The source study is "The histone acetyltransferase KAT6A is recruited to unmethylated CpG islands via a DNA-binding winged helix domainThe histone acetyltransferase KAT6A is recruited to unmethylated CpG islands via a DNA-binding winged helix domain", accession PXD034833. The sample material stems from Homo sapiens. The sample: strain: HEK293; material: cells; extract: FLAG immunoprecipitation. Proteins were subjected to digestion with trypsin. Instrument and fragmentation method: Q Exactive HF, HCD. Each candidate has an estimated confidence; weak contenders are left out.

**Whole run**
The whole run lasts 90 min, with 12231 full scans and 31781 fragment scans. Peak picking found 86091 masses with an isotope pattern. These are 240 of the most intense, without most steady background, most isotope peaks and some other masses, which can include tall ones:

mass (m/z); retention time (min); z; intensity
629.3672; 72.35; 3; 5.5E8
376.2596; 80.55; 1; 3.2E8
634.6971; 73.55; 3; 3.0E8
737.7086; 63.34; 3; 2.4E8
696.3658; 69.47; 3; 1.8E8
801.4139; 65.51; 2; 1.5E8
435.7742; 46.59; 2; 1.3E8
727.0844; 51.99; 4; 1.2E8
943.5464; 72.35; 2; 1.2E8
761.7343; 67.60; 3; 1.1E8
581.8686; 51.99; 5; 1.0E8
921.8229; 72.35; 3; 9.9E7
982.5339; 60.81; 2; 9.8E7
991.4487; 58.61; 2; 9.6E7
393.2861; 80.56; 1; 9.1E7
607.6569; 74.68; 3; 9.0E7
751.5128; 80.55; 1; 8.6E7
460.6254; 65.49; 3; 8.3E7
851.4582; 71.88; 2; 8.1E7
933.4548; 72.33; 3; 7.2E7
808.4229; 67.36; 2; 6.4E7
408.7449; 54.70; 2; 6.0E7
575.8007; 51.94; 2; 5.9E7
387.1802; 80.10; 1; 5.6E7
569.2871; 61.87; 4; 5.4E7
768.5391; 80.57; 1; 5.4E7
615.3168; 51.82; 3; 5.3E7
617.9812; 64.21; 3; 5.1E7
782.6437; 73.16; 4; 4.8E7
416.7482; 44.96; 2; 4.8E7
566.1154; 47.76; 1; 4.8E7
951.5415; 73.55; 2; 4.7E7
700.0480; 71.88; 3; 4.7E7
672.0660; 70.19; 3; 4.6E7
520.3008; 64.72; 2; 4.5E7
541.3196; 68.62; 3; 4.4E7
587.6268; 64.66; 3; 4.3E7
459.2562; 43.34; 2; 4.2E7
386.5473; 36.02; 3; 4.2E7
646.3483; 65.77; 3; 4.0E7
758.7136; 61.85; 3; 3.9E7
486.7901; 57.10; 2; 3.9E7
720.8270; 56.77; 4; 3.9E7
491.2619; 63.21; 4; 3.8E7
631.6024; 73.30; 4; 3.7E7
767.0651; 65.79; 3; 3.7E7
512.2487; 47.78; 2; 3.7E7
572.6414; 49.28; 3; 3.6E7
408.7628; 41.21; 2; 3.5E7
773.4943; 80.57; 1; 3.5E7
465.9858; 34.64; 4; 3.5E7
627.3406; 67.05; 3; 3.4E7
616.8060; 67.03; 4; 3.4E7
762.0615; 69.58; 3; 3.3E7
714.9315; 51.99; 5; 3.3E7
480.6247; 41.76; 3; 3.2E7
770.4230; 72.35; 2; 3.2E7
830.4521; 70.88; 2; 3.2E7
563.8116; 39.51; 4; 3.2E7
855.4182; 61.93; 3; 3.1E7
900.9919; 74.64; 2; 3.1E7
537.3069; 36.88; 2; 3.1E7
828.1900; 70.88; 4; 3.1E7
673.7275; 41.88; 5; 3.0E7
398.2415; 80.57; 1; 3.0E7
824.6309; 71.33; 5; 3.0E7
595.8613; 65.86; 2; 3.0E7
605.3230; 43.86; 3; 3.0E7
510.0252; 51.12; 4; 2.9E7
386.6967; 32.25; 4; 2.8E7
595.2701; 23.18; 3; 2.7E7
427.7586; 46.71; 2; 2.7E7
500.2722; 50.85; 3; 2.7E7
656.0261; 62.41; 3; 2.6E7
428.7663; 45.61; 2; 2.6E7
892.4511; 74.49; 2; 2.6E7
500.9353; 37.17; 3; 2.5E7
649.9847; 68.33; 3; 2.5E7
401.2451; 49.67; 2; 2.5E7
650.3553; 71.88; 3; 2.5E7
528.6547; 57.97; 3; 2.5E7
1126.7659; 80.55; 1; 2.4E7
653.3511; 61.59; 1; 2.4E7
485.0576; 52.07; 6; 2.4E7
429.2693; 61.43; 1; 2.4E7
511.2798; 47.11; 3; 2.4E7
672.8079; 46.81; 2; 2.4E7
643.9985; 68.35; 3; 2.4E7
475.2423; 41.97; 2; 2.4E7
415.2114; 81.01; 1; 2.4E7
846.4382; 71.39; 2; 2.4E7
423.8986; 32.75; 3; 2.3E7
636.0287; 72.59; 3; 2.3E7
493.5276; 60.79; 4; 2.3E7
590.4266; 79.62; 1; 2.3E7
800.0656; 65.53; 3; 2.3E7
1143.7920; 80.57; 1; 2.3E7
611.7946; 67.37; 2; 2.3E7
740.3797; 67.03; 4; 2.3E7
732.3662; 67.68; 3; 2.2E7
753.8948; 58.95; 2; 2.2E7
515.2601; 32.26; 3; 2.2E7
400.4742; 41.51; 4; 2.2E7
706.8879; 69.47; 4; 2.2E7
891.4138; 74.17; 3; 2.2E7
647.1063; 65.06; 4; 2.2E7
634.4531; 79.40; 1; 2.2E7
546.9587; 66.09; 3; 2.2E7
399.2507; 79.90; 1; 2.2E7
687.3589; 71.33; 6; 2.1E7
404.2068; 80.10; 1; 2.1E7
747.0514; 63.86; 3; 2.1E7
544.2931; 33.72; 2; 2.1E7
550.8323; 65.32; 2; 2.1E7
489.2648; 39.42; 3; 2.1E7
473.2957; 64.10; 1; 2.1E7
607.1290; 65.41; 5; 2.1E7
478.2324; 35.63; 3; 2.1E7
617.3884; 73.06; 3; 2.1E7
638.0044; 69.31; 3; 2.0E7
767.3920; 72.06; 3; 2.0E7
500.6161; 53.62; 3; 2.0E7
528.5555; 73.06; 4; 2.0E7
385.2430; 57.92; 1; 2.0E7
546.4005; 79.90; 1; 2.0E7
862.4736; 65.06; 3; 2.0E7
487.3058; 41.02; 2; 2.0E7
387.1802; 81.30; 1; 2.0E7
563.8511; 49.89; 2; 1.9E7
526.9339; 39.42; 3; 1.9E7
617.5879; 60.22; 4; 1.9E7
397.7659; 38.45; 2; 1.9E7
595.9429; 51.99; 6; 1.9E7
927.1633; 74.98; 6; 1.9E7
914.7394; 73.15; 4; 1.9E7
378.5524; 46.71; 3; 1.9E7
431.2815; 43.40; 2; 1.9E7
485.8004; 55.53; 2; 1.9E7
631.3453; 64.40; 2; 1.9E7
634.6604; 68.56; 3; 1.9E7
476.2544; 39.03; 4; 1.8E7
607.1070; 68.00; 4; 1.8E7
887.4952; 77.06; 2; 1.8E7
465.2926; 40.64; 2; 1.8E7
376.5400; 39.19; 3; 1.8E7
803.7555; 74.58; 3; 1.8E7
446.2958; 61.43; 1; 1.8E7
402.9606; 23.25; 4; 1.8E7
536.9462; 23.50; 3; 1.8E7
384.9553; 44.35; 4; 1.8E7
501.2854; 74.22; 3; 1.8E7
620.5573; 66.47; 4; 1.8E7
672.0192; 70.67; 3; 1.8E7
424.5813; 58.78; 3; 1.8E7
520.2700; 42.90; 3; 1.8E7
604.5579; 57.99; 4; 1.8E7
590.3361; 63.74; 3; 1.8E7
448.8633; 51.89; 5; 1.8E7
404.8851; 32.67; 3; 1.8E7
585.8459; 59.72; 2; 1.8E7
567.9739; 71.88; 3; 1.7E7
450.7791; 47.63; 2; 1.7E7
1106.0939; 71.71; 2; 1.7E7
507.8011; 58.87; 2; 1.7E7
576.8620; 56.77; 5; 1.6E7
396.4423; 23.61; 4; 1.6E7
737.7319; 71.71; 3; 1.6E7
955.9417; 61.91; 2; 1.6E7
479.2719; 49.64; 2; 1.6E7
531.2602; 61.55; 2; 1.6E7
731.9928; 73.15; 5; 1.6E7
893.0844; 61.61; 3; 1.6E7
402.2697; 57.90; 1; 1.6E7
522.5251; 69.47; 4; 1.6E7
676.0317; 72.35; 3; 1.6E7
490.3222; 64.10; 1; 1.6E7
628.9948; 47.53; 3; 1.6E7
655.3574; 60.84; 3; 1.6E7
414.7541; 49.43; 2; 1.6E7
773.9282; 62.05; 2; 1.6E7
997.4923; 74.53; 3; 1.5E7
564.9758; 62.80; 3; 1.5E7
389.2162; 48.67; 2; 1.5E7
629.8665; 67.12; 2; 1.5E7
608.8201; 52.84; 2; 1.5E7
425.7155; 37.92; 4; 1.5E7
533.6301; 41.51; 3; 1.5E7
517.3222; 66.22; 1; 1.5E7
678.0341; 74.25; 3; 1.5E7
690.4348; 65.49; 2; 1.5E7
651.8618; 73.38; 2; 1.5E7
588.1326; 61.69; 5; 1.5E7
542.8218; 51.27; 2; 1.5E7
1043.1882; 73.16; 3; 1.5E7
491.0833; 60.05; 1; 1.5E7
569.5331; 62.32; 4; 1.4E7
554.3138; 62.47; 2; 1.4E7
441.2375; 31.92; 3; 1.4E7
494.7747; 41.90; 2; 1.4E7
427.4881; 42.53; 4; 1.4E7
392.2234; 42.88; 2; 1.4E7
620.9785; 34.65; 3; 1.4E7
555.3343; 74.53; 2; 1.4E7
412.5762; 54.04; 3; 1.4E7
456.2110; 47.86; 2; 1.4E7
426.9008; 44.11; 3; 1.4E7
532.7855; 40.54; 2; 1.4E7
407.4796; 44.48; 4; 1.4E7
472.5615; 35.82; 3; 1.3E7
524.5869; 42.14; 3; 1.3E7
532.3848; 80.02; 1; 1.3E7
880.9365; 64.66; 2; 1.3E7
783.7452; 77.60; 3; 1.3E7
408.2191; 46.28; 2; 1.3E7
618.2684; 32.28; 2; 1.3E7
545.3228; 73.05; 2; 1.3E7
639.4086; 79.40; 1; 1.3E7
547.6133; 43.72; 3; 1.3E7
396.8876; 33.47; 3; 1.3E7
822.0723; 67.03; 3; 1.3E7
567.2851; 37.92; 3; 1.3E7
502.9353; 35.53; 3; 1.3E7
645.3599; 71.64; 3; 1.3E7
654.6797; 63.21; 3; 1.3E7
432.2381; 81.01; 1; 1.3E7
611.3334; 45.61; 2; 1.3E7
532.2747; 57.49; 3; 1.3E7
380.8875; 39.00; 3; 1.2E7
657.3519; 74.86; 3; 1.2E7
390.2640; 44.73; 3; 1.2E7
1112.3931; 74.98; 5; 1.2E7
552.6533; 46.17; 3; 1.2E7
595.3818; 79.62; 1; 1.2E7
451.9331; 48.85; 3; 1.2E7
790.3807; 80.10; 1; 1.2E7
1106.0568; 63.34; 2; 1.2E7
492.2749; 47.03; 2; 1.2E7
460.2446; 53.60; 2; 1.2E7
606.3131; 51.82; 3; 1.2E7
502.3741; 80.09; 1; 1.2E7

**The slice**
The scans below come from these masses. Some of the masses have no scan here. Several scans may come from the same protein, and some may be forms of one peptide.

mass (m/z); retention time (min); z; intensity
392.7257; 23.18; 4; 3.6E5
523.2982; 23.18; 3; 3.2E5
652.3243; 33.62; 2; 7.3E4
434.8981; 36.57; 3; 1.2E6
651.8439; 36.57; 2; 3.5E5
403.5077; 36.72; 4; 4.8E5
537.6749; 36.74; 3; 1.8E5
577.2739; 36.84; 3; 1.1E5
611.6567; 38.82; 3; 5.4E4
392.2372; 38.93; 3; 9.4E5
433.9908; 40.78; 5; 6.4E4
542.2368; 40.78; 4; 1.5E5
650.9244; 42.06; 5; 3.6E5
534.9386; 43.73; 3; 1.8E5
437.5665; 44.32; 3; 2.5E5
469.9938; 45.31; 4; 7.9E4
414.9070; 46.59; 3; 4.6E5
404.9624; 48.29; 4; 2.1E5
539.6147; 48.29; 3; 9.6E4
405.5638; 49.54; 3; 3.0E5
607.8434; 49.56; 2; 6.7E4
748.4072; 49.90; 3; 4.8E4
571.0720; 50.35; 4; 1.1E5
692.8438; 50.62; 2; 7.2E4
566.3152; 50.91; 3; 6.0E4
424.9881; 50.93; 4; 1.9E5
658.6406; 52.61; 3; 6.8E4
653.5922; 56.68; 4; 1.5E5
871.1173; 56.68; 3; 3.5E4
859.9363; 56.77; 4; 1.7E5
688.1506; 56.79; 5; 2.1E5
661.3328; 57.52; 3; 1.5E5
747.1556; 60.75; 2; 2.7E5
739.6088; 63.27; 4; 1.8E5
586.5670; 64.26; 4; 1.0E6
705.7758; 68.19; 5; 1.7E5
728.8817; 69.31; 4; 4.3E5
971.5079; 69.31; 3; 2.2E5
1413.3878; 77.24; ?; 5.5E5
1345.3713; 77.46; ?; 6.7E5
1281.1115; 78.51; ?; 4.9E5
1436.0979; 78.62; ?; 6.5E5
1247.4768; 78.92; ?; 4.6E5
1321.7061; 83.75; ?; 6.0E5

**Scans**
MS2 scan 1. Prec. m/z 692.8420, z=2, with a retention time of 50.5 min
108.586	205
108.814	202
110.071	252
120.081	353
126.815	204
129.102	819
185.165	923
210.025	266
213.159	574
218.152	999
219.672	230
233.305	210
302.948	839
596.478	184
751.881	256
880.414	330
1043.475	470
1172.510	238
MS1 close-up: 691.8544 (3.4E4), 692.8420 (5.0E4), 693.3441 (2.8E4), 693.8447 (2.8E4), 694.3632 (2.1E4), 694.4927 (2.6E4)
Matched peaks:
1043.48	y8
1172.51	y9 +E
213.16	b2 +VL
880.41	b7
129.10	y1-H2O
185.17	a2
120.08	immonium F
Matches: {"VLEYFNNQETK": "90%"}
From: Protein FAM161A (FAM161A, Q3B820)

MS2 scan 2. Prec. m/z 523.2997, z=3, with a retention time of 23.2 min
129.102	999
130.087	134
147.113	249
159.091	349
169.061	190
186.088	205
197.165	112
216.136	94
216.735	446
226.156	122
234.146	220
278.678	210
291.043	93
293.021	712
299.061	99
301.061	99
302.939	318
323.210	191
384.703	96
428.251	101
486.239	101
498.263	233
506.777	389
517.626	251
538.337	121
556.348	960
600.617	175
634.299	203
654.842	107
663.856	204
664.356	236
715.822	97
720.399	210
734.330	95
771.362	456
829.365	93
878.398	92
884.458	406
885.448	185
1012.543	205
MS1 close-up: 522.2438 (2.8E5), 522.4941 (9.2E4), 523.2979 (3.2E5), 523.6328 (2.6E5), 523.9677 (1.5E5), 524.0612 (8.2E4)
Matched peaks:
147.11	y1 +K
234.15	y2 +S
556.35	y5 +PPK
278.68	y5²⁺
663.86	y11²⁺
720.40	y12²⁺ +I
1012.54	b8
506.78	b8²⁺
129.10	y1-H2O
130.09	y1-NH3
216.14	y2-H2O
538.34	y5-H2O
498.26	b8-NH3²⁺
517.63	parent-NH3³⁺
323.21	PPK internal
664.36	y11²⁺+i
Matches: {"KIIRQEEDPPKSK": "90%"}
From: DBF4-type zinc finger-containing protein 2 (ZDBF2, Q9HCK1)

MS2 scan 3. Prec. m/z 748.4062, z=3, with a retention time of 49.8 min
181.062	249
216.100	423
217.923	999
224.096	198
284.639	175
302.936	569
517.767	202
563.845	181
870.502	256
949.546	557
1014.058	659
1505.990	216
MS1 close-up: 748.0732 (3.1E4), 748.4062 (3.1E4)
Matched peaks:
870.50	y15²⁺
949.55	y17²⁺ +GT
1014.06	y18²⁺ +E
216.10	b2 +SQ
Matches: {"SQEGTQEVSVRPSVIQKLEK at M+1": "60%"}
From: DBF4-type zinc finger-containing protein 2 (ZDBF2, Q9HCK1), if the peptide is right

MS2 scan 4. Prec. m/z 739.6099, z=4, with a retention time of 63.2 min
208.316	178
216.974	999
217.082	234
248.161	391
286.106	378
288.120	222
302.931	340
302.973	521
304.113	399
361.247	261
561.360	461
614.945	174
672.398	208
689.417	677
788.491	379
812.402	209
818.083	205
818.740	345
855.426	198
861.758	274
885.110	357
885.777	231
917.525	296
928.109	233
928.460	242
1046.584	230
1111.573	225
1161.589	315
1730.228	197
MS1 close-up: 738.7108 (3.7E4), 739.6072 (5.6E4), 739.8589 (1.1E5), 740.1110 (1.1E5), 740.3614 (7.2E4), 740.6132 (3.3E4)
Matched peaks:
248.16	y2 +TK
361.25	y3 +L
561.36	y5 +SI
689.42	y6 +Q
788.49	y7 +V
917.53	y8 +E
1046.58	y9 +E
1161.59	y10 +D
217.08	b2 +SE
288.12	b3 +A
672.40	y6-NH3
Matches: {"SEAAESGSPETKKPTFM(ox)DEEVQSILTK": "85%"}
From: Small ribosomal subunit protein mS22 (MRPS22, P82650)

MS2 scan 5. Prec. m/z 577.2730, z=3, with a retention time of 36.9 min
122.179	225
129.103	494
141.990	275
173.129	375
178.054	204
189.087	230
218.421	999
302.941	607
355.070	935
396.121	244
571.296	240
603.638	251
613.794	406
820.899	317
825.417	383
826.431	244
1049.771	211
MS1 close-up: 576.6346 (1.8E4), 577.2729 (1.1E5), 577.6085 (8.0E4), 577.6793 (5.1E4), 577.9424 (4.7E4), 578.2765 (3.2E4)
Matched peaks:
825.42	y7
129.10	b2²⁺ +KK
Matches: {"KKDEADMSNYNSSIK": "60%"}
From: Calcium-binding and spermatid-specific protein 1 (CABS1, Q96KC9), if the peptide is right

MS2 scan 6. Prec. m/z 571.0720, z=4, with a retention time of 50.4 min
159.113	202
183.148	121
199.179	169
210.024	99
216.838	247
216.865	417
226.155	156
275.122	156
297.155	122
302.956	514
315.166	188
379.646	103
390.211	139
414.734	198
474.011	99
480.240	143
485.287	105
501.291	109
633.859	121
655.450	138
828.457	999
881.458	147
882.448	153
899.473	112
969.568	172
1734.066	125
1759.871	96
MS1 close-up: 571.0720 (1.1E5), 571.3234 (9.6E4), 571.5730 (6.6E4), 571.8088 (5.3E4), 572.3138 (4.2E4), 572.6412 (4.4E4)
Matched peaks:
655.45	y6
969.57	y9 +ADQ
485.29	y9²⁺
501.29	b4
899.47	b8
633.86	y12-NH3²⁺
881.46	b8-H2O
199.18	a2
297.16	SVQ-H2O internal
315.17	SVQ internal
Matches: {"LIHHPDVSVQSVADQPKVAIK": "60%"}
From: DBF4-type zinc finger-containing protein 2 (ZDBF2, Q9HCK1), if the peptide is right

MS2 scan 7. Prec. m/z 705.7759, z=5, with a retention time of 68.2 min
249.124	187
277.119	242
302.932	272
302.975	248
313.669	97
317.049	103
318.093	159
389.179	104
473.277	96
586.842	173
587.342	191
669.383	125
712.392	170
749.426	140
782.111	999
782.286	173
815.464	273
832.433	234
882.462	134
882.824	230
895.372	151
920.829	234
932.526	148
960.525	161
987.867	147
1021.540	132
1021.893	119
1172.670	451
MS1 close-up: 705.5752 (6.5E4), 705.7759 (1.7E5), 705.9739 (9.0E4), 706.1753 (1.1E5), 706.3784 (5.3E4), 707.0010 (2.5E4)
Matched peaks:
832.43	y6
960.53	y7 +K
1172.67	y9 +IV
586.84	y9²⁺
749.43	y12²⁺ +PEV
932.53	y15²⁺ +THK
669.38	y17³⁺ +AA
782.11	y20³⁺ +PLQ
920.83	y24³⁺
249.12	FE-CO internal
277.12	FE internal
318.09	DSD internal
587.34	y9²⁺+i
Matches: {"SVFETSLDSDVPLQAATHKPEVIVKETWLQR at M+1": "90%"}
From: DBF4-type zinc finger-containing protein 2 (ZDBF2, Q9HCK1)

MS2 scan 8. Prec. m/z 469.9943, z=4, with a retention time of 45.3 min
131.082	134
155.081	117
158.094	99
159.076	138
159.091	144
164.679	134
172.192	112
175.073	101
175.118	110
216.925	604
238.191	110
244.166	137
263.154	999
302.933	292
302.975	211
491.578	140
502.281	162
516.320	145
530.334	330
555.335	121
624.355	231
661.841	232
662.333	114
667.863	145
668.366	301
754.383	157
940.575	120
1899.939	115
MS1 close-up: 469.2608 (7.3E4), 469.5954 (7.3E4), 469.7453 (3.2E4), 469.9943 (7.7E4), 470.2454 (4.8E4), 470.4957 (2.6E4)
Matched peaks:
175.12	y1 +R
263.15	y4²⁺ +HRG
502.28	y8²⁺
661.84	y11²⁺ +GDF
754.38	y13²⁺ +GQ
158.09	y1-NH3
Matches: {"QAAVGQGDFHLLDHRGR": "90%"}
From: Protein SCO2 homolog, mitochondrial (SCO2, O43819)

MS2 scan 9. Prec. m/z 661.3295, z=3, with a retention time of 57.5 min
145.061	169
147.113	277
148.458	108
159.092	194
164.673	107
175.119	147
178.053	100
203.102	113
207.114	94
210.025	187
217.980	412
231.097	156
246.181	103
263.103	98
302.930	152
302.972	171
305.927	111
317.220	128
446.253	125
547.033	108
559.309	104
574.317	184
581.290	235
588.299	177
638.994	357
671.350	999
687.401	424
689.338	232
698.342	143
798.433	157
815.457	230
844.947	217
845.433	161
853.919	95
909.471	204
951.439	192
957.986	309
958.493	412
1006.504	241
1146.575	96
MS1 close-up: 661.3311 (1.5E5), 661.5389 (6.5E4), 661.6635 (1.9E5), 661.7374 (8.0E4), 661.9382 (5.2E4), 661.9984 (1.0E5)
Matched peaks:
147.11	y1 +K
246.18	y2 +V
317.22	y3 +A
446.25	y4 +E
574.32	y5 +Q
687.40	y6 +L
815.46	y7 +Q
1146.58	y10 +DSE
145.06	b2 +SG
588.30	b6
689.34	b7 +T
951.44	b9 +FD
798.43	y7-NH3
Matches: {"SGDSKITFDSEQLQEAVK": "99%"}
From: DBF4-type zinc finger-containing protein 2 (ZDBF2, Q9HCK1)

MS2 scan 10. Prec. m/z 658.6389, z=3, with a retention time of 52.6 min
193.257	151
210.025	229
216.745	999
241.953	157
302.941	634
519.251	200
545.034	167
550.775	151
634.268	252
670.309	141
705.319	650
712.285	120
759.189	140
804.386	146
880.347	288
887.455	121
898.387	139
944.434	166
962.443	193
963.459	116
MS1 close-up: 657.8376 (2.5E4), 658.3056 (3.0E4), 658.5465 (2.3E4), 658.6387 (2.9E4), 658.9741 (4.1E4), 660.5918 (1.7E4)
Matched peaks:
519.25	y4
634.27	y5 +D
705.32	y6 +A
804.39	y7 +V
962.44	y9 +GT
712.29	b6
898.39	b8 +VS
670.31	b13²⁺
944.43	y9-H2O
880.35	b8-H2O
Matches: {"AHLDC(cam)DVSLGTVADESQR at M+1": "90%"}
From: DBF4-type zinc finger-containing protein 2 (ZDBF2, Q9HCK1)

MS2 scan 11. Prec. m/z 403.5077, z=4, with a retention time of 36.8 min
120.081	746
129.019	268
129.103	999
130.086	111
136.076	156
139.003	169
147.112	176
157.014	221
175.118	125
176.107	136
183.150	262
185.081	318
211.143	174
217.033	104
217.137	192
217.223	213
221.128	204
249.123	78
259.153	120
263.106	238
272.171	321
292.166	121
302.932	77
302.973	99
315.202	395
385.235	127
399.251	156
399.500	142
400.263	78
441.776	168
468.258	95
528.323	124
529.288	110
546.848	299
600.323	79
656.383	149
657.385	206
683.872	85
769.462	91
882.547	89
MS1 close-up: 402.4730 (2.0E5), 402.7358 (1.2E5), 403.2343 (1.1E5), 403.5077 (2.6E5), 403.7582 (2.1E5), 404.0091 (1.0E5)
Matched peaks:
175.12	y1 +R
272.17	y2 +P
400.26	y3 +K
528.32	y4 +Q
656.38	y5 +Q
769.46	y6 +L
385.24	y6²⁺
882.55	y7 +I
441.78	y7²⁺
546.85	y9²⁺ +PI
211.14	b2-NH3
399.25	parent-NH3⁴⁺
136.08	immonium Y
399.50	parent-NH3⁴⁺+i
Matches: {"KVYKPIILQQKPR": "99%"}
From: DBF4-type zinc finger-containing protein 2 (ZDBF2, Q9HCK1)

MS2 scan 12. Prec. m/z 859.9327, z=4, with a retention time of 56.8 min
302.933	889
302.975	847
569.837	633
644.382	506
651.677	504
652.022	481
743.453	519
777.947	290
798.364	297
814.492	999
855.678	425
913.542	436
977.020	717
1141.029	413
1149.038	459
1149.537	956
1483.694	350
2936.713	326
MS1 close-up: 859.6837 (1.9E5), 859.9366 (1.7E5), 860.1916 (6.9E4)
Matched peaks:
644.38	y5
743.45	y6 +V
814.49	y7 +A
913.54	y8 +V
569.84	y10²⁺ +PQ
777.95	y14²⁺
1483.69	b15
1149.04	b22²⁺
1149.54	b22²⁺+i
Matches: {"STEFSGSKTSLDSGVPHYSVTEPQVAVNKINR at M+2": "55%", "STEFSGSKTSLDSGVPHYSVTEPQ(deam)VAVNKINR at M+1": "5%"}
A deamidated peptide is hard to tell from a heavier isotope of the unmodified one.
From: DBF4-type zinc finger-containing protein 2 (ZDBF2, Q9HCK1), if the peptide is right

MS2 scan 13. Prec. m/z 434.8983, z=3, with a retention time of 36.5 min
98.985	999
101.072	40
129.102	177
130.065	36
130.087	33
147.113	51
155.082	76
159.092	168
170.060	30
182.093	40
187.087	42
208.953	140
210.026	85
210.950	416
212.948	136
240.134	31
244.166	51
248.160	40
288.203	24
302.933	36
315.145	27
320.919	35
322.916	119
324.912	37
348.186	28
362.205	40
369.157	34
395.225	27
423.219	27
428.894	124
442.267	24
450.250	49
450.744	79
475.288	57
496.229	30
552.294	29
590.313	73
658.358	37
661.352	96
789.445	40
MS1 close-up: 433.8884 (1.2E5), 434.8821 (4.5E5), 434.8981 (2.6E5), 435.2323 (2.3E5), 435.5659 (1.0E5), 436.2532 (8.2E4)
Matched peaks:
147.11	y1 +K
248.16	y2 +T
362.21	y3 +N
475.29	y4 +I
590.31	y5 +D
661.35	y6 +A
789.45	y7 +K
395.23	y7²⁺
552.29	y9²⁺ +WQ
129.10	y1-H2O
130.09	y1-NH3
450.25	y8-H2O²⁺
450.74	y8-NH3²⁺
182.09	b2-H2O
369.16	b3-NH3
496.23	b4-H2O
348.19	b6-H2O²⁺
101.07	a1
428.89	parent-H2O³⁺
159.09	immonium W
Matches: {"QAWQKADINTK": "99%"}
From: Large ribosomal subunit protein eL14 (RPL14, P50914)

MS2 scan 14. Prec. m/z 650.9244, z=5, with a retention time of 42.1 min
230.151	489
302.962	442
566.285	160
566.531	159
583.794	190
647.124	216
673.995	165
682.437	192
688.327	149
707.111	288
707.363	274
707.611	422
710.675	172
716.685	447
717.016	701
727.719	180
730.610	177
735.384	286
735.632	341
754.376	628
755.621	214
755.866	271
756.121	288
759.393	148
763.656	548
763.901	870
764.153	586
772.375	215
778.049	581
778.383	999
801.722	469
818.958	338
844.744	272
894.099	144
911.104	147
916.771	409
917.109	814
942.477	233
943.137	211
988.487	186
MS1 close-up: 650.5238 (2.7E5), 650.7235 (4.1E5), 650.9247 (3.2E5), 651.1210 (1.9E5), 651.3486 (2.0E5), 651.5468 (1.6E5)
Matched peaks: none made
Matches: unassigned

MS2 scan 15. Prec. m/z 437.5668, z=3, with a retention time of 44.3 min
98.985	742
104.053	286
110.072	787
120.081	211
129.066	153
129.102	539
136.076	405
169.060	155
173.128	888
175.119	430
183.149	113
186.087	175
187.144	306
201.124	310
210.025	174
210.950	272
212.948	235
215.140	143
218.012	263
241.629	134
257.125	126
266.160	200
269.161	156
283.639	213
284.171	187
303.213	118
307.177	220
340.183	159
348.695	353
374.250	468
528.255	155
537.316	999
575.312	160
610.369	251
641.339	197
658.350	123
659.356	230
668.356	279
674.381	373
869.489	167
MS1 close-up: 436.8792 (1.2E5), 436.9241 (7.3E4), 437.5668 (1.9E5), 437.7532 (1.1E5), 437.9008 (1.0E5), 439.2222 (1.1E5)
Matched peaks:
284.17	y2 +HK
659.36	y5 +EFV
869.49	y7 +PL
186.09	b2 +GQ
129.10	y1-H2O
266.16	y2-H2O
641.34	y5-H2O
169.06	b2-NH3
110.07	immonium H
120.08	immonium F
Matches: {"GQQQPLEFVHK": "90%"}
From: DBF4-type zinc finger-containing protein 2 (ZDBF2, Q9HCK1)

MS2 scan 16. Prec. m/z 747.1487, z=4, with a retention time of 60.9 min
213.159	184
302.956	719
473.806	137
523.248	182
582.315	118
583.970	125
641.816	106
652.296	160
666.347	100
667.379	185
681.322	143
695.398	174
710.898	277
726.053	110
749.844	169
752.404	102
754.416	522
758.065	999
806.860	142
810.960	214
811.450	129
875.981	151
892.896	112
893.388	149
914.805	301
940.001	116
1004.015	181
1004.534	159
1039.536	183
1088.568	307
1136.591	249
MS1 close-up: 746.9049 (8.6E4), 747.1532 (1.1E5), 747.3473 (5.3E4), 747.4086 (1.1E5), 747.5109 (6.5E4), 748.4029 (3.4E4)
Matched peaks:
473.81	y8²⁺
667.38	y12²⁺
710.90	y13²⁺ +S
754.42	y14²⁺ +S
810.96	y15²⁺ +L
940.00	y17²⁺ +EE
1004.02	y19²⁺ +GA
1039.54	y20²⁺ +A
1136.59	y22²⁺ +PP
758.07	y22³⁺
213.16	b2 +VL
811.45	b8
523.25	PPAGAE internal
Matches: {"VLLN(deam)SSVPPAGAEELSSAMANPPPKRPVR": "75%", "VLLNSSVPPAGAEELSSAMANPPPKRPVR at M+1": "15%"}
A deamidated peptide is hard to tell from a heavier isotope of the unmodified one.
From: DBF4-type zinc finger-containing protein 2 (ZDBF2, Q9HCK1)

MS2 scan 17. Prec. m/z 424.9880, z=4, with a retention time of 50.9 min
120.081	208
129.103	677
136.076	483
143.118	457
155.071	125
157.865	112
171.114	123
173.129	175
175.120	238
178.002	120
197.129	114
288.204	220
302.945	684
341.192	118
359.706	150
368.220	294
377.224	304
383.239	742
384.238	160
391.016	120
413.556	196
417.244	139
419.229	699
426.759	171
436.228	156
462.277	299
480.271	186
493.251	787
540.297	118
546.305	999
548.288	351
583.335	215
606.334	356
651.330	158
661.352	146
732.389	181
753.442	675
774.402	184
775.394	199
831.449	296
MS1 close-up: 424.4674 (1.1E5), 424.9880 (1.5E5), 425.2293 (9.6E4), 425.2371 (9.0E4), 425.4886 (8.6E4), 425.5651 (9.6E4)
Matched peaks:
341.19	y3 +GHK
583.34	y5 +NK
753.44	y7 +GL
377.22	y7²⁺
426.76	y8²⁺ +V
462.28	y9²⁺ +A
383.24	b3 +(ac)-ALR
546.31	b4 +Y
774.40	b6 +PM
129.10	y1-H2O
136.08	immonium Y
Matches: {"(ac)-ALRYPMAVGLNKGHK": "99%"}
From: Large ribosomal subunit protein eL36 (RPL36, Q9Y3U8)

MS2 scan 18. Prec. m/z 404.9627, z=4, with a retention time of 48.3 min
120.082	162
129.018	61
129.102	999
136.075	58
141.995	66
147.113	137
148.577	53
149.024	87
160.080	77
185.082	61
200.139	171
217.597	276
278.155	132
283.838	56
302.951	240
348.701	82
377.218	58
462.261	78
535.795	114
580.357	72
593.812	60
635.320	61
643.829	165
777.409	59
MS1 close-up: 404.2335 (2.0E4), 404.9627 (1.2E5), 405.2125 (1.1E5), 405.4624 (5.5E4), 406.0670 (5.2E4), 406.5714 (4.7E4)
Matched peaks:
147.11	y1 +K
278.16	y2 +M
377.22	y3 +V
462.26	y7²⁺
535.80	y8²⁺ +F
643.83	y10²⁺ +TD
200.14	b2 +AK
129.10	y1-H2O
635.32	y10-NH3²⁺
120.08	immonium F
Matches: {"AKMTDFDRFKVMK": "99%"}
From: Large ribosomal subunit protein eL14 (RPL14, P50914)

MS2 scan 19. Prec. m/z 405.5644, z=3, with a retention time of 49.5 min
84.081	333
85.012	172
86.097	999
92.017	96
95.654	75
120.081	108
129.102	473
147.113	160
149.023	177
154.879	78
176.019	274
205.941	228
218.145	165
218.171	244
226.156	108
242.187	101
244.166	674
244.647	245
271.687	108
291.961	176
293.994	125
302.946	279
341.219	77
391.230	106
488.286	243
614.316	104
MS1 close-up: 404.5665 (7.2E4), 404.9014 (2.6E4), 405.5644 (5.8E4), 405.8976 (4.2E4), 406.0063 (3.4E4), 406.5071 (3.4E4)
Matched peaks:
147.11	y1 +K
244.17	y2 +P
391.23	y3 +F
488.29	y4 +P
244.65	y4²⁺
242.19	b2 +LK
614.32	b6
129.10	y1-H2O
226.16	y2-H2O
84.08	immonium K-NH3
86.10	immonium L/I
120.08	immonium F
Matches: {"LKEGEGLPFPK": "99%"}
From: DBF4-type zinc finger-containing protein 2 (ZDBF2, Q9HCK1)

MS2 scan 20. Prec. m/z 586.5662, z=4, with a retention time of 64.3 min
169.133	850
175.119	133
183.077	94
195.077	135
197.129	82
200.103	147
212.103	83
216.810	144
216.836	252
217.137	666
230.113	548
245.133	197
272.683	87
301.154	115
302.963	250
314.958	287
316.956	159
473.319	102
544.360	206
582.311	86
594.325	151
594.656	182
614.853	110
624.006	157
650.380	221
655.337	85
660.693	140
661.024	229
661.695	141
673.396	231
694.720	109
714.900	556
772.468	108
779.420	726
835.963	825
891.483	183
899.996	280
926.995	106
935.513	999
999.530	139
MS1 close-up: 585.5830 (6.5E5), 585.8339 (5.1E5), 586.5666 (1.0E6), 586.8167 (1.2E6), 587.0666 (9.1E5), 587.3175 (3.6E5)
Matched peaks:
175.12	y1 +R
473.32	y4 +AKV
544.36	y5 +A
272.68	y5²⁺
673.40	y6 +E
772.47	y7 +V
614.85	y11²⁺
650.38	y12²⁺ +A
714.90	y13²⁺ +E
779.42	y14²⁺ +E
835.96	y15²⁺ +L
900.00	y16²⁺ +Q
935.51	y17²⁺ +A
624.01	y17³⁺
999.53	y18²⁺ +Q
245.13	b2 +LM
891.48	y16-NH3²⁺
927.00	y17-NH3²⁺
217.14	a2
582.31	parent-NH3⁴⁺
200.10	QA internal
212.10	TQ-H2O internal
230.11	TQ internal
Matches: {"LMTQAQLEEATRQAVEAAKVR": "99%"}
From: Small ribosomal subunit protein mS22 (MRPS22, P82650)

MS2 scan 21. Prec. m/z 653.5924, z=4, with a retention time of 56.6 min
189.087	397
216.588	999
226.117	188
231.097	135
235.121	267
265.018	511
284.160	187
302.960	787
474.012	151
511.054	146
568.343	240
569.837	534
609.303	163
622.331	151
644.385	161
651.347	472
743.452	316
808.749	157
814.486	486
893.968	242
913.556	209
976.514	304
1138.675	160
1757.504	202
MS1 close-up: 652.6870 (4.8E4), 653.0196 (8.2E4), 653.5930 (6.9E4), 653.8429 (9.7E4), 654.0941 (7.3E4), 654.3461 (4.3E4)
Matched peaks:
644.39	y5
743.45	y6 +V
814.49	y7 +A
913.56	y8 +V
1138.68	y10 +PQ
569.84	y10²⁺
976.51	y17²⁺
651.35	y17³⁺
189.09	b2 +TS
284.16	b3-H2O
226.12	PQ internal
231.10	TE internal
235.12	PH internal
Matches: {"TSLDSGVPHYSVTEPQVAVNKINR": "90%"}
From: DBF4-type zinc finger-containing protein 2 (ZDBF2, Q9HCK1)

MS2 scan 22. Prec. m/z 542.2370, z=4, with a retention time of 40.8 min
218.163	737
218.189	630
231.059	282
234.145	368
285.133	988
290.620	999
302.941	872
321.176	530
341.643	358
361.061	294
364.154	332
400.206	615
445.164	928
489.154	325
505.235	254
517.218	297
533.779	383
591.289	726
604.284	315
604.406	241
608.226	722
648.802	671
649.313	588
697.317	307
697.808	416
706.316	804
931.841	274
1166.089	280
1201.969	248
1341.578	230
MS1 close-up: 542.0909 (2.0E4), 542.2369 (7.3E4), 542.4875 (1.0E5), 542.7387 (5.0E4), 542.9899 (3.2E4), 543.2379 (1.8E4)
Matched peaks:
234.15	y2 +SK
321.18	y3 +S
533.78	y9²⁺
591.29	y10²⁺ +D
648.80	y11²⁺ +D
706.32	y12²⁺ +D
285.13	b2 +FH
445.16	b3 +C(cam)
608.23	b4 +Y
697.32	y12-H2O²⁺
697.81	y12-NH3²⁺
231.06	DD internal
Matches: {"FHC(cam)YFDDDC(cam)ETKKVSSK": "99%"}
From: DBF4-type zinc finger-containing protein 2 (ZDBF2, Q9HCK1)

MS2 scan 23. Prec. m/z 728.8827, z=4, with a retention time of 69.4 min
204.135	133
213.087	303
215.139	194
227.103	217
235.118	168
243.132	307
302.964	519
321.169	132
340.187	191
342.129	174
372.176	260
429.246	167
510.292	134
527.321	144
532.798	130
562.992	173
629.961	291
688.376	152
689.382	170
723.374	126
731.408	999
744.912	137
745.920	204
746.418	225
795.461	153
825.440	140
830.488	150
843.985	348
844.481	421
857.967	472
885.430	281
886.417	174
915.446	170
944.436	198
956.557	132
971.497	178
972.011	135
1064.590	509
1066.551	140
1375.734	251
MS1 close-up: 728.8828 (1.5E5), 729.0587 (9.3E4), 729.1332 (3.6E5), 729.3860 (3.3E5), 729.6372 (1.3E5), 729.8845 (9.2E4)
Matched peaks:
204.14	y2 +GK
731.41	y7
830.49	y8 +V
1064.59	y10 +PH
532.80	y10²⁺
689.38	y13²⁺ +EAL
745.92	y14²⁺ +L
795.46	y15²⁺ +V
843.99	y16²⁺ +P
562.99	y16³⁺
527.32	b5
885.43	b8 +EDN
510.29	b5-NH3
342.13	PDE internal
746.42	y14²⁺+i
844.48	y16²⁺+i
Matches: {"AKDVIEDNPDEPVLEALPHVPPSFVGK": "90%"}
From: DBF4-type zinc finger-containing protein 2 (ZDBF2, Q9HCK1)

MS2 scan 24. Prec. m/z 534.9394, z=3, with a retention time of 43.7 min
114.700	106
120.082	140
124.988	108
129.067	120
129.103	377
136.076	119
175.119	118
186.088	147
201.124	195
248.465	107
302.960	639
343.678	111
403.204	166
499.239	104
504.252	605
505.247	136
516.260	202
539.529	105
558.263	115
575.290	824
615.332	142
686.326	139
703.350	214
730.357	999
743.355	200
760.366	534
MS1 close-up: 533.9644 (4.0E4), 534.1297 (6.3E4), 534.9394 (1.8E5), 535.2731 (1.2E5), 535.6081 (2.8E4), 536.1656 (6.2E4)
Matched peaks:
175.12	y1 +R
403.20	y3 +NN
504.25	y4 +T
575.29	y5 +A
703.35	y6 +Q
760.37	y7 +G
516.26	b4
615.33	b5 +V
730.36	b6 +D
558.26	y5-NH3
686.33	y6-NH3
499.24	b4-NH3
186.09	GQ internal
Matches: {"KC(cam)NLVDIGQATNNR": "99%"}
From: DBF4-type zinc finger-containing protein 2 (ZDBF2, Q9HCK1)

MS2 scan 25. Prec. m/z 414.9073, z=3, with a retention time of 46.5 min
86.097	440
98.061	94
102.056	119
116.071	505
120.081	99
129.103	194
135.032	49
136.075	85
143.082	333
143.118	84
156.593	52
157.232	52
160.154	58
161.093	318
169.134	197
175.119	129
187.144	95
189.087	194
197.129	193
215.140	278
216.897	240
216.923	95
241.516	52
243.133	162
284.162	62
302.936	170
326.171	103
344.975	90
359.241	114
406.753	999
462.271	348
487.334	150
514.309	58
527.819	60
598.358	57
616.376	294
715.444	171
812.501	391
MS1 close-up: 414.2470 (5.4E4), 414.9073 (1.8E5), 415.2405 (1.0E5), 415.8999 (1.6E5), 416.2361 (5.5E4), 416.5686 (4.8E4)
Matched peaks:
175.12	y1 +R
359.24	y3 +AL
487.33	y4 +K
616.38	y5 +E
715.44	y6 +V
812.50	y7 +P
406.75	y7²⁺
527.82	y9²⁺ +LE
189.09	b2 +ST
462.27	y8-H2O²⁺
284.16	b3-H2O
161.09	a2
169.13	PV-CO internal
187.14	TL-CO internal
197.13	PV internal
215.14	TL internal
243.13	LE internal
326.17	EPV internal
86.10	immonium L/I
102.06	immonium E
Matches: {"STLEPVEKALR": "99%"}
From: Heat shock 70 kDa protein 1A (HSPA1A, P0DMV8) (or a close relative)

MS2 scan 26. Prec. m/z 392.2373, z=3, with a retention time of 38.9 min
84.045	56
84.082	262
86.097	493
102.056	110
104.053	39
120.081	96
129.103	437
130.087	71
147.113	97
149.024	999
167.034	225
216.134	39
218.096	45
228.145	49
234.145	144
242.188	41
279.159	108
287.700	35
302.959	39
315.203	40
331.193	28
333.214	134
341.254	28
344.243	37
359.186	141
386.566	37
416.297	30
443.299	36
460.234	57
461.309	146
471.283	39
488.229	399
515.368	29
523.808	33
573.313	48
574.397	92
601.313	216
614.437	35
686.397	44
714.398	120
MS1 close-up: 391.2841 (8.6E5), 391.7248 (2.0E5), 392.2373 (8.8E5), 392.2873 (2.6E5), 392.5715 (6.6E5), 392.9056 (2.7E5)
Matched peaks:
147.11	y1 +K
234.15	y2 +S
333.21	y3 +V
461.31	y4 +K
574.40	y5 +L
287.70	y5²⁺
344.24	y6²⁺ +L
228.15	b2 +RA
359.19	b3 +M
488.23	b4 +E
601.31	b5 +L
714.40	b6 +L
471.28	b8²⁺ +KV
129.10	y1-H2O
130.09	y1-NH3
216.13	y2-H2O
315.20	y3-H2O
443.30	y4-H2O
331.19	a3
460.23	a4
686.40	a6
386.57	parent-NH3³⁺
242.19	LK internal
341.25	LKV internal
84.05	immonium E-H2O
84.08	immonium K-NH3
86.10	immonium L/I
102.06	immonium E
104.05	immonium M
Matches: {"RAMELLKVSK": "99%"}
From: Large ribosomal subunit protein eL36 (RPL36, Q9Y3U8)

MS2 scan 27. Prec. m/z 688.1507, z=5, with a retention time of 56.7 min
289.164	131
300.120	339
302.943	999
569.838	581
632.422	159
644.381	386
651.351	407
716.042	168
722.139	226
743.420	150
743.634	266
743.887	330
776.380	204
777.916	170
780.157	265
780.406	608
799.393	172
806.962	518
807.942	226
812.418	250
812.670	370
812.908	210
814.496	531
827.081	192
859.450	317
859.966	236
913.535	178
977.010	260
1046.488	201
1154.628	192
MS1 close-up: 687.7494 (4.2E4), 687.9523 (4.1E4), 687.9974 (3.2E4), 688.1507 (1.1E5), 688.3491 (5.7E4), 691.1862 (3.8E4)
Matched peaks:
289.16	y2 +NR
644.38	y5 +NKI
814.50	y7 +AV
569.84	y10²⁺ +PQV
859.45	y15²⁺
651.35	y17³⁺ +PH
300.12	b3-H2O
Matches: {"STEFSGSKTSLDSGVPHYSVTEPQVAVNKINR at M+2": "60%"}
From: DBF4-type zinc finger-containing protein 2 (ZDBF2, Q9HCK1), if the peptide is right

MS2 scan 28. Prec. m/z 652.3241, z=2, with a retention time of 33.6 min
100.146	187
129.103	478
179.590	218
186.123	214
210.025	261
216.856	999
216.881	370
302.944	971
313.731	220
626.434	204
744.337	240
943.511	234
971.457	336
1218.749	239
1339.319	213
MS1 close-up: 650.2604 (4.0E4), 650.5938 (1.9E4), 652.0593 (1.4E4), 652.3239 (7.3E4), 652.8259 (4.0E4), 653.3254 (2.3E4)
Matched peaks:
744.34	y6
971.46	y8 +NL
186.12	b2 +GK
Matches: {"GKFNLEDTSHR": "90%"}
From: DBF4-type zinc finger-containing protein 2 (ZDBF2, Q9HCK1)

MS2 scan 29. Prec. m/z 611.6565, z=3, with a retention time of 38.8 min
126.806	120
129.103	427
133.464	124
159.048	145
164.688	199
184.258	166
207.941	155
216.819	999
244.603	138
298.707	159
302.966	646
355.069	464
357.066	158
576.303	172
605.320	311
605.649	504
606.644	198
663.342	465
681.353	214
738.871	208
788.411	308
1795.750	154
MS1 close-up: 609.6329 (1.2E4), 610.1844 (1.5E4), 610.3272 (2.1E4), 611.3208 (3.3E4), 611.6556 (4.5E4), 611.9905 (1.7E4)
Matched peaks:
576.30	y5
663.34	y6 +S
681.35	y12²⁺
738.87	y13²⁺ +D
788.41	y14²⁺ +V
605.32	parent-H2O³⁺
605.65	parent-NH3³⁺
Matches: {"QKVDVDLENKSVQSSR at M+1": "90%"}
From: DBF4-type zinc finger-containing protein 2 (ZDBF2, Q9HCK1)

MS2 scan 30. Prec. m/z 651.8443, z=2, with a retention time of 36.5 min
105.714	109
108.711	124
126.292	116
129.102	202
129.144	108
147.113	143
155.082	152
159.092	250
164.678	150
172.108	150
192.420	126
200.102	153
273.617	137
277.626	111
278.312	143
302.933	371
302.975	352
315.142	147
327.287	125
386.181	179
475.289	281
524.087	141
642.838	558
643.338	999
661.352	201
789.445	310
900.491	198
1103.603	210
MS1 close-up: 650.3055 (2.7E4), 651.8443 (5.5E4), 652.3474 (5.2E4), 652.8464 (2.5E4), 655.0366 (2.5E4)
The same neutral mass as scan 13, in a different charge state and at about the same time. The peaks in common include that scan's y1, y4, y6 and y7.
Matched peaks:
147.11	y1 +K
475.29	y4 +INT
661.35	y6 +AD
789.45	y7 +K
200.10	b2 +QA
386.18	b3 +W
129.10	y1-H2O
172.11	a2
642.84	parent-H2O²⁺
643.34	parent-NH3²⁺
159.09	immonium W
Matches: {"QAWQKADINTK": "99%"}
From: Large ribosomal subunit protein eL14 (RPL14, P50914)

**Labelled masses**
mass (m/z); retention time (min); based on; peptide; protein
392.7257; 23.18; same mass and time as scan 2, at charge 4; KIIRQEEDPPKSK; ZDBF2
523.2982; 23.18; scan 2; KIIRQEEDPPKSK; ZDBF2
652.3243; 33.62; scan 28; GKFNLEDTSHR; ZDBF2
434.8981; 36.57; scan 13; QAWQKADINTK; RPL14
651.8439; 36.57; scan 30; QAWQKADINTK; RPL14
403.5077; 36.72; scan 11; KVYKPIILQQKPR; ZDBF2
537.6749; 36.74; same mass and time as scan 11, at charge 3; KVYKPIILQQKPR; ZDBF2
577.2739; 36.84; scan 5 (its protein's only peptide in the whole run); KKDEADMSNYNSSIK (uncertain); CABS1, if the peptide is right (rests on one peptide)
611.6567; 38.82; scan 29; QKVDVDLENKSVQSSR at M+1; ZDBF2
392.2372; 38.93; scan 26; RAMELLKVSK; RPL36
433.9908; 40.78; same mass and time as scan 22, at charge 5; FHC(cam)YFDDDC(cam)ETKKVSSK; ZDBF2
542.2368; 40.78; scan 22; FHC(cam)YFDDDC(cam)ETKKVSSK; ZDBF2
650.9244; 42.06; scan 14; not assigned; -
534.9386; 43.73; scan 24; KC(cam)NLVDIGQATNNR; ZDBF2
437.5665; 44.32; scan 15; GQQQPLEFVHK; ZDBF2
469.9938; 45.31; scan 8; QAAVGQGDFHLLDHRGR; SCO2
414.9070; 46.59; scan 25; STLEPVEKALR; HSPA1A (or a close relative)
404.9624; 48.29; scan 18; AKMTDFDRFKVMK; RPL14
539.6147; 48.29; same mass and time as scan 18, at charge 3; AKMTDFDRFKVMK; RPL14
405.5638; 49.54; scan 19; LKEGEGLPFPK; ZDBF2
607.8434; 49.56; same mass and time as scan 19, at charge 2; LKEGEGLPFPK; ZDBF2
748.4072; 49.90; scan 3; SQEGTQEVSVRPSVIQKLEK at M+1 (uncertain); ZDBF2, if the peptide is right
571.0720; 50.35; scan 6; LIHHPDVSVQSVADQPKVAIK (uncertain); ZDBF2, if the peptide is right
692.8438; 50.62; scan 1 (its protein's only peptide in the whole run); VLEYFNNQETK; FAM161A (rests on one peptide)
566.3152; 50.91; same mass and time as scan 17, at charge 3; (ac)-ALRYPMAVGLNKGHK; RPL36
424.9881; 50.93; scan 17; (ac)-ALRYPMAVGLNKGHK; RPL36
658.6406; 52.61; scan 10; AHLDC(cam)DVSLGTVADESQR at M+1; ZDBF2
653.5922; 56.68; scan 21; TSLDSGVPHYSVTEPQVAVNKINR; ZDBF2
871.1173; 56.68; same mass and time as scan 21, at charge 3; TSLDSGVPHYSVTEPQVAVNKINR; ZDBF2
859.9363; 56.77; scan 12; STEFSGSKTSLDSGVPHYSVTEPQVAVNKINR at M+2 (uncertain); ZDBF2, if the peptide is right
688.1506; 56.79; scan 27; STEFSGSKTSLDSGVPHYSVTEPQVAVNKINR at M+2 (uncertain); ZDBF2, if the peptide is right
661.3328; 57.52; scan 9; SGDSKITFDSEQLQEAVK; ZDBF2
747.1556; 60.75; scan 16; VLLN(deam)SSVPPAGAEELSSAMANPPPKRPVR (uncertain); ZDBF2
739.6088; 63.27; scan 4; SEAAESGSPETKKPTFM(ox)DEEVQSILTK; MRPS22
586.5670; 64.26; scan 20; LMTQAQLEEATRQAVEAAKVR; MRPS22
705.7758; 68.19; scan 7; SVFETSLDSDVPLQAATHKPEVIVKETWLQR at M+1; ZDBF2
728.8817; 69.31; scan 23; AKDVIEDNPDEPVLEALPHVPPSFVGK; ZDBF2
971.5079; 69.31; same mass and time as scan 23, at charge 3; AKDVIEDNPDEPVLEALPHVPPSFVGK; ZDBF2
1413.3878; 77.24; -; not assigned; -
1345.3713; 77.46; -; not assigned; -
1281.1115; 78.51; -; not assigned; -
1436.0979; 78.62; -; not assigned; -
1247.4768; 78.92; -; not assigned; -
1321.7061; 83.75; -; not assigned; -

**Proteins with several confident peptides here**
- Scans 2, 7, 9, 10, 11, 15, 16, 19, 21, 22, 23, 24, 28 and 29: 14 peptides of DBF4-type zinc finger-containing protein 2 (ZDBF2, Q9HCK1). These scans cover residues 144-154, 161-174, 624-641, 688-703, 952-982, 1000-1023, 1075-1092, 1665-1675, 1804-1830, 1855-1871, 1959-1971, 2019-2029, 2193-2205 and 2268-2296 of its 2354 residues. Scans 3, 6, 12 and 27 may belong here too.
- Scans 4 and 20: 2 peptides of Small ribosomal subunit protein mS22 (MRPS22, P82650). These scans cover residues 55-81 and 105-125 of its 360 residues.
- Scans 13, 18 and 30: 2 peptides of Large ribosomal subunit protein eL14 (RPL14, P50914). These scans cover residues 75-85 and 102-114 of its 215 residues.
- Scans 17 and 26: 2 peptides of Large ribosomal subunit protein eL36 (RPL36, Q9Y3U8). These scans cover residues 2-16 and 56-65 of its 105 residues.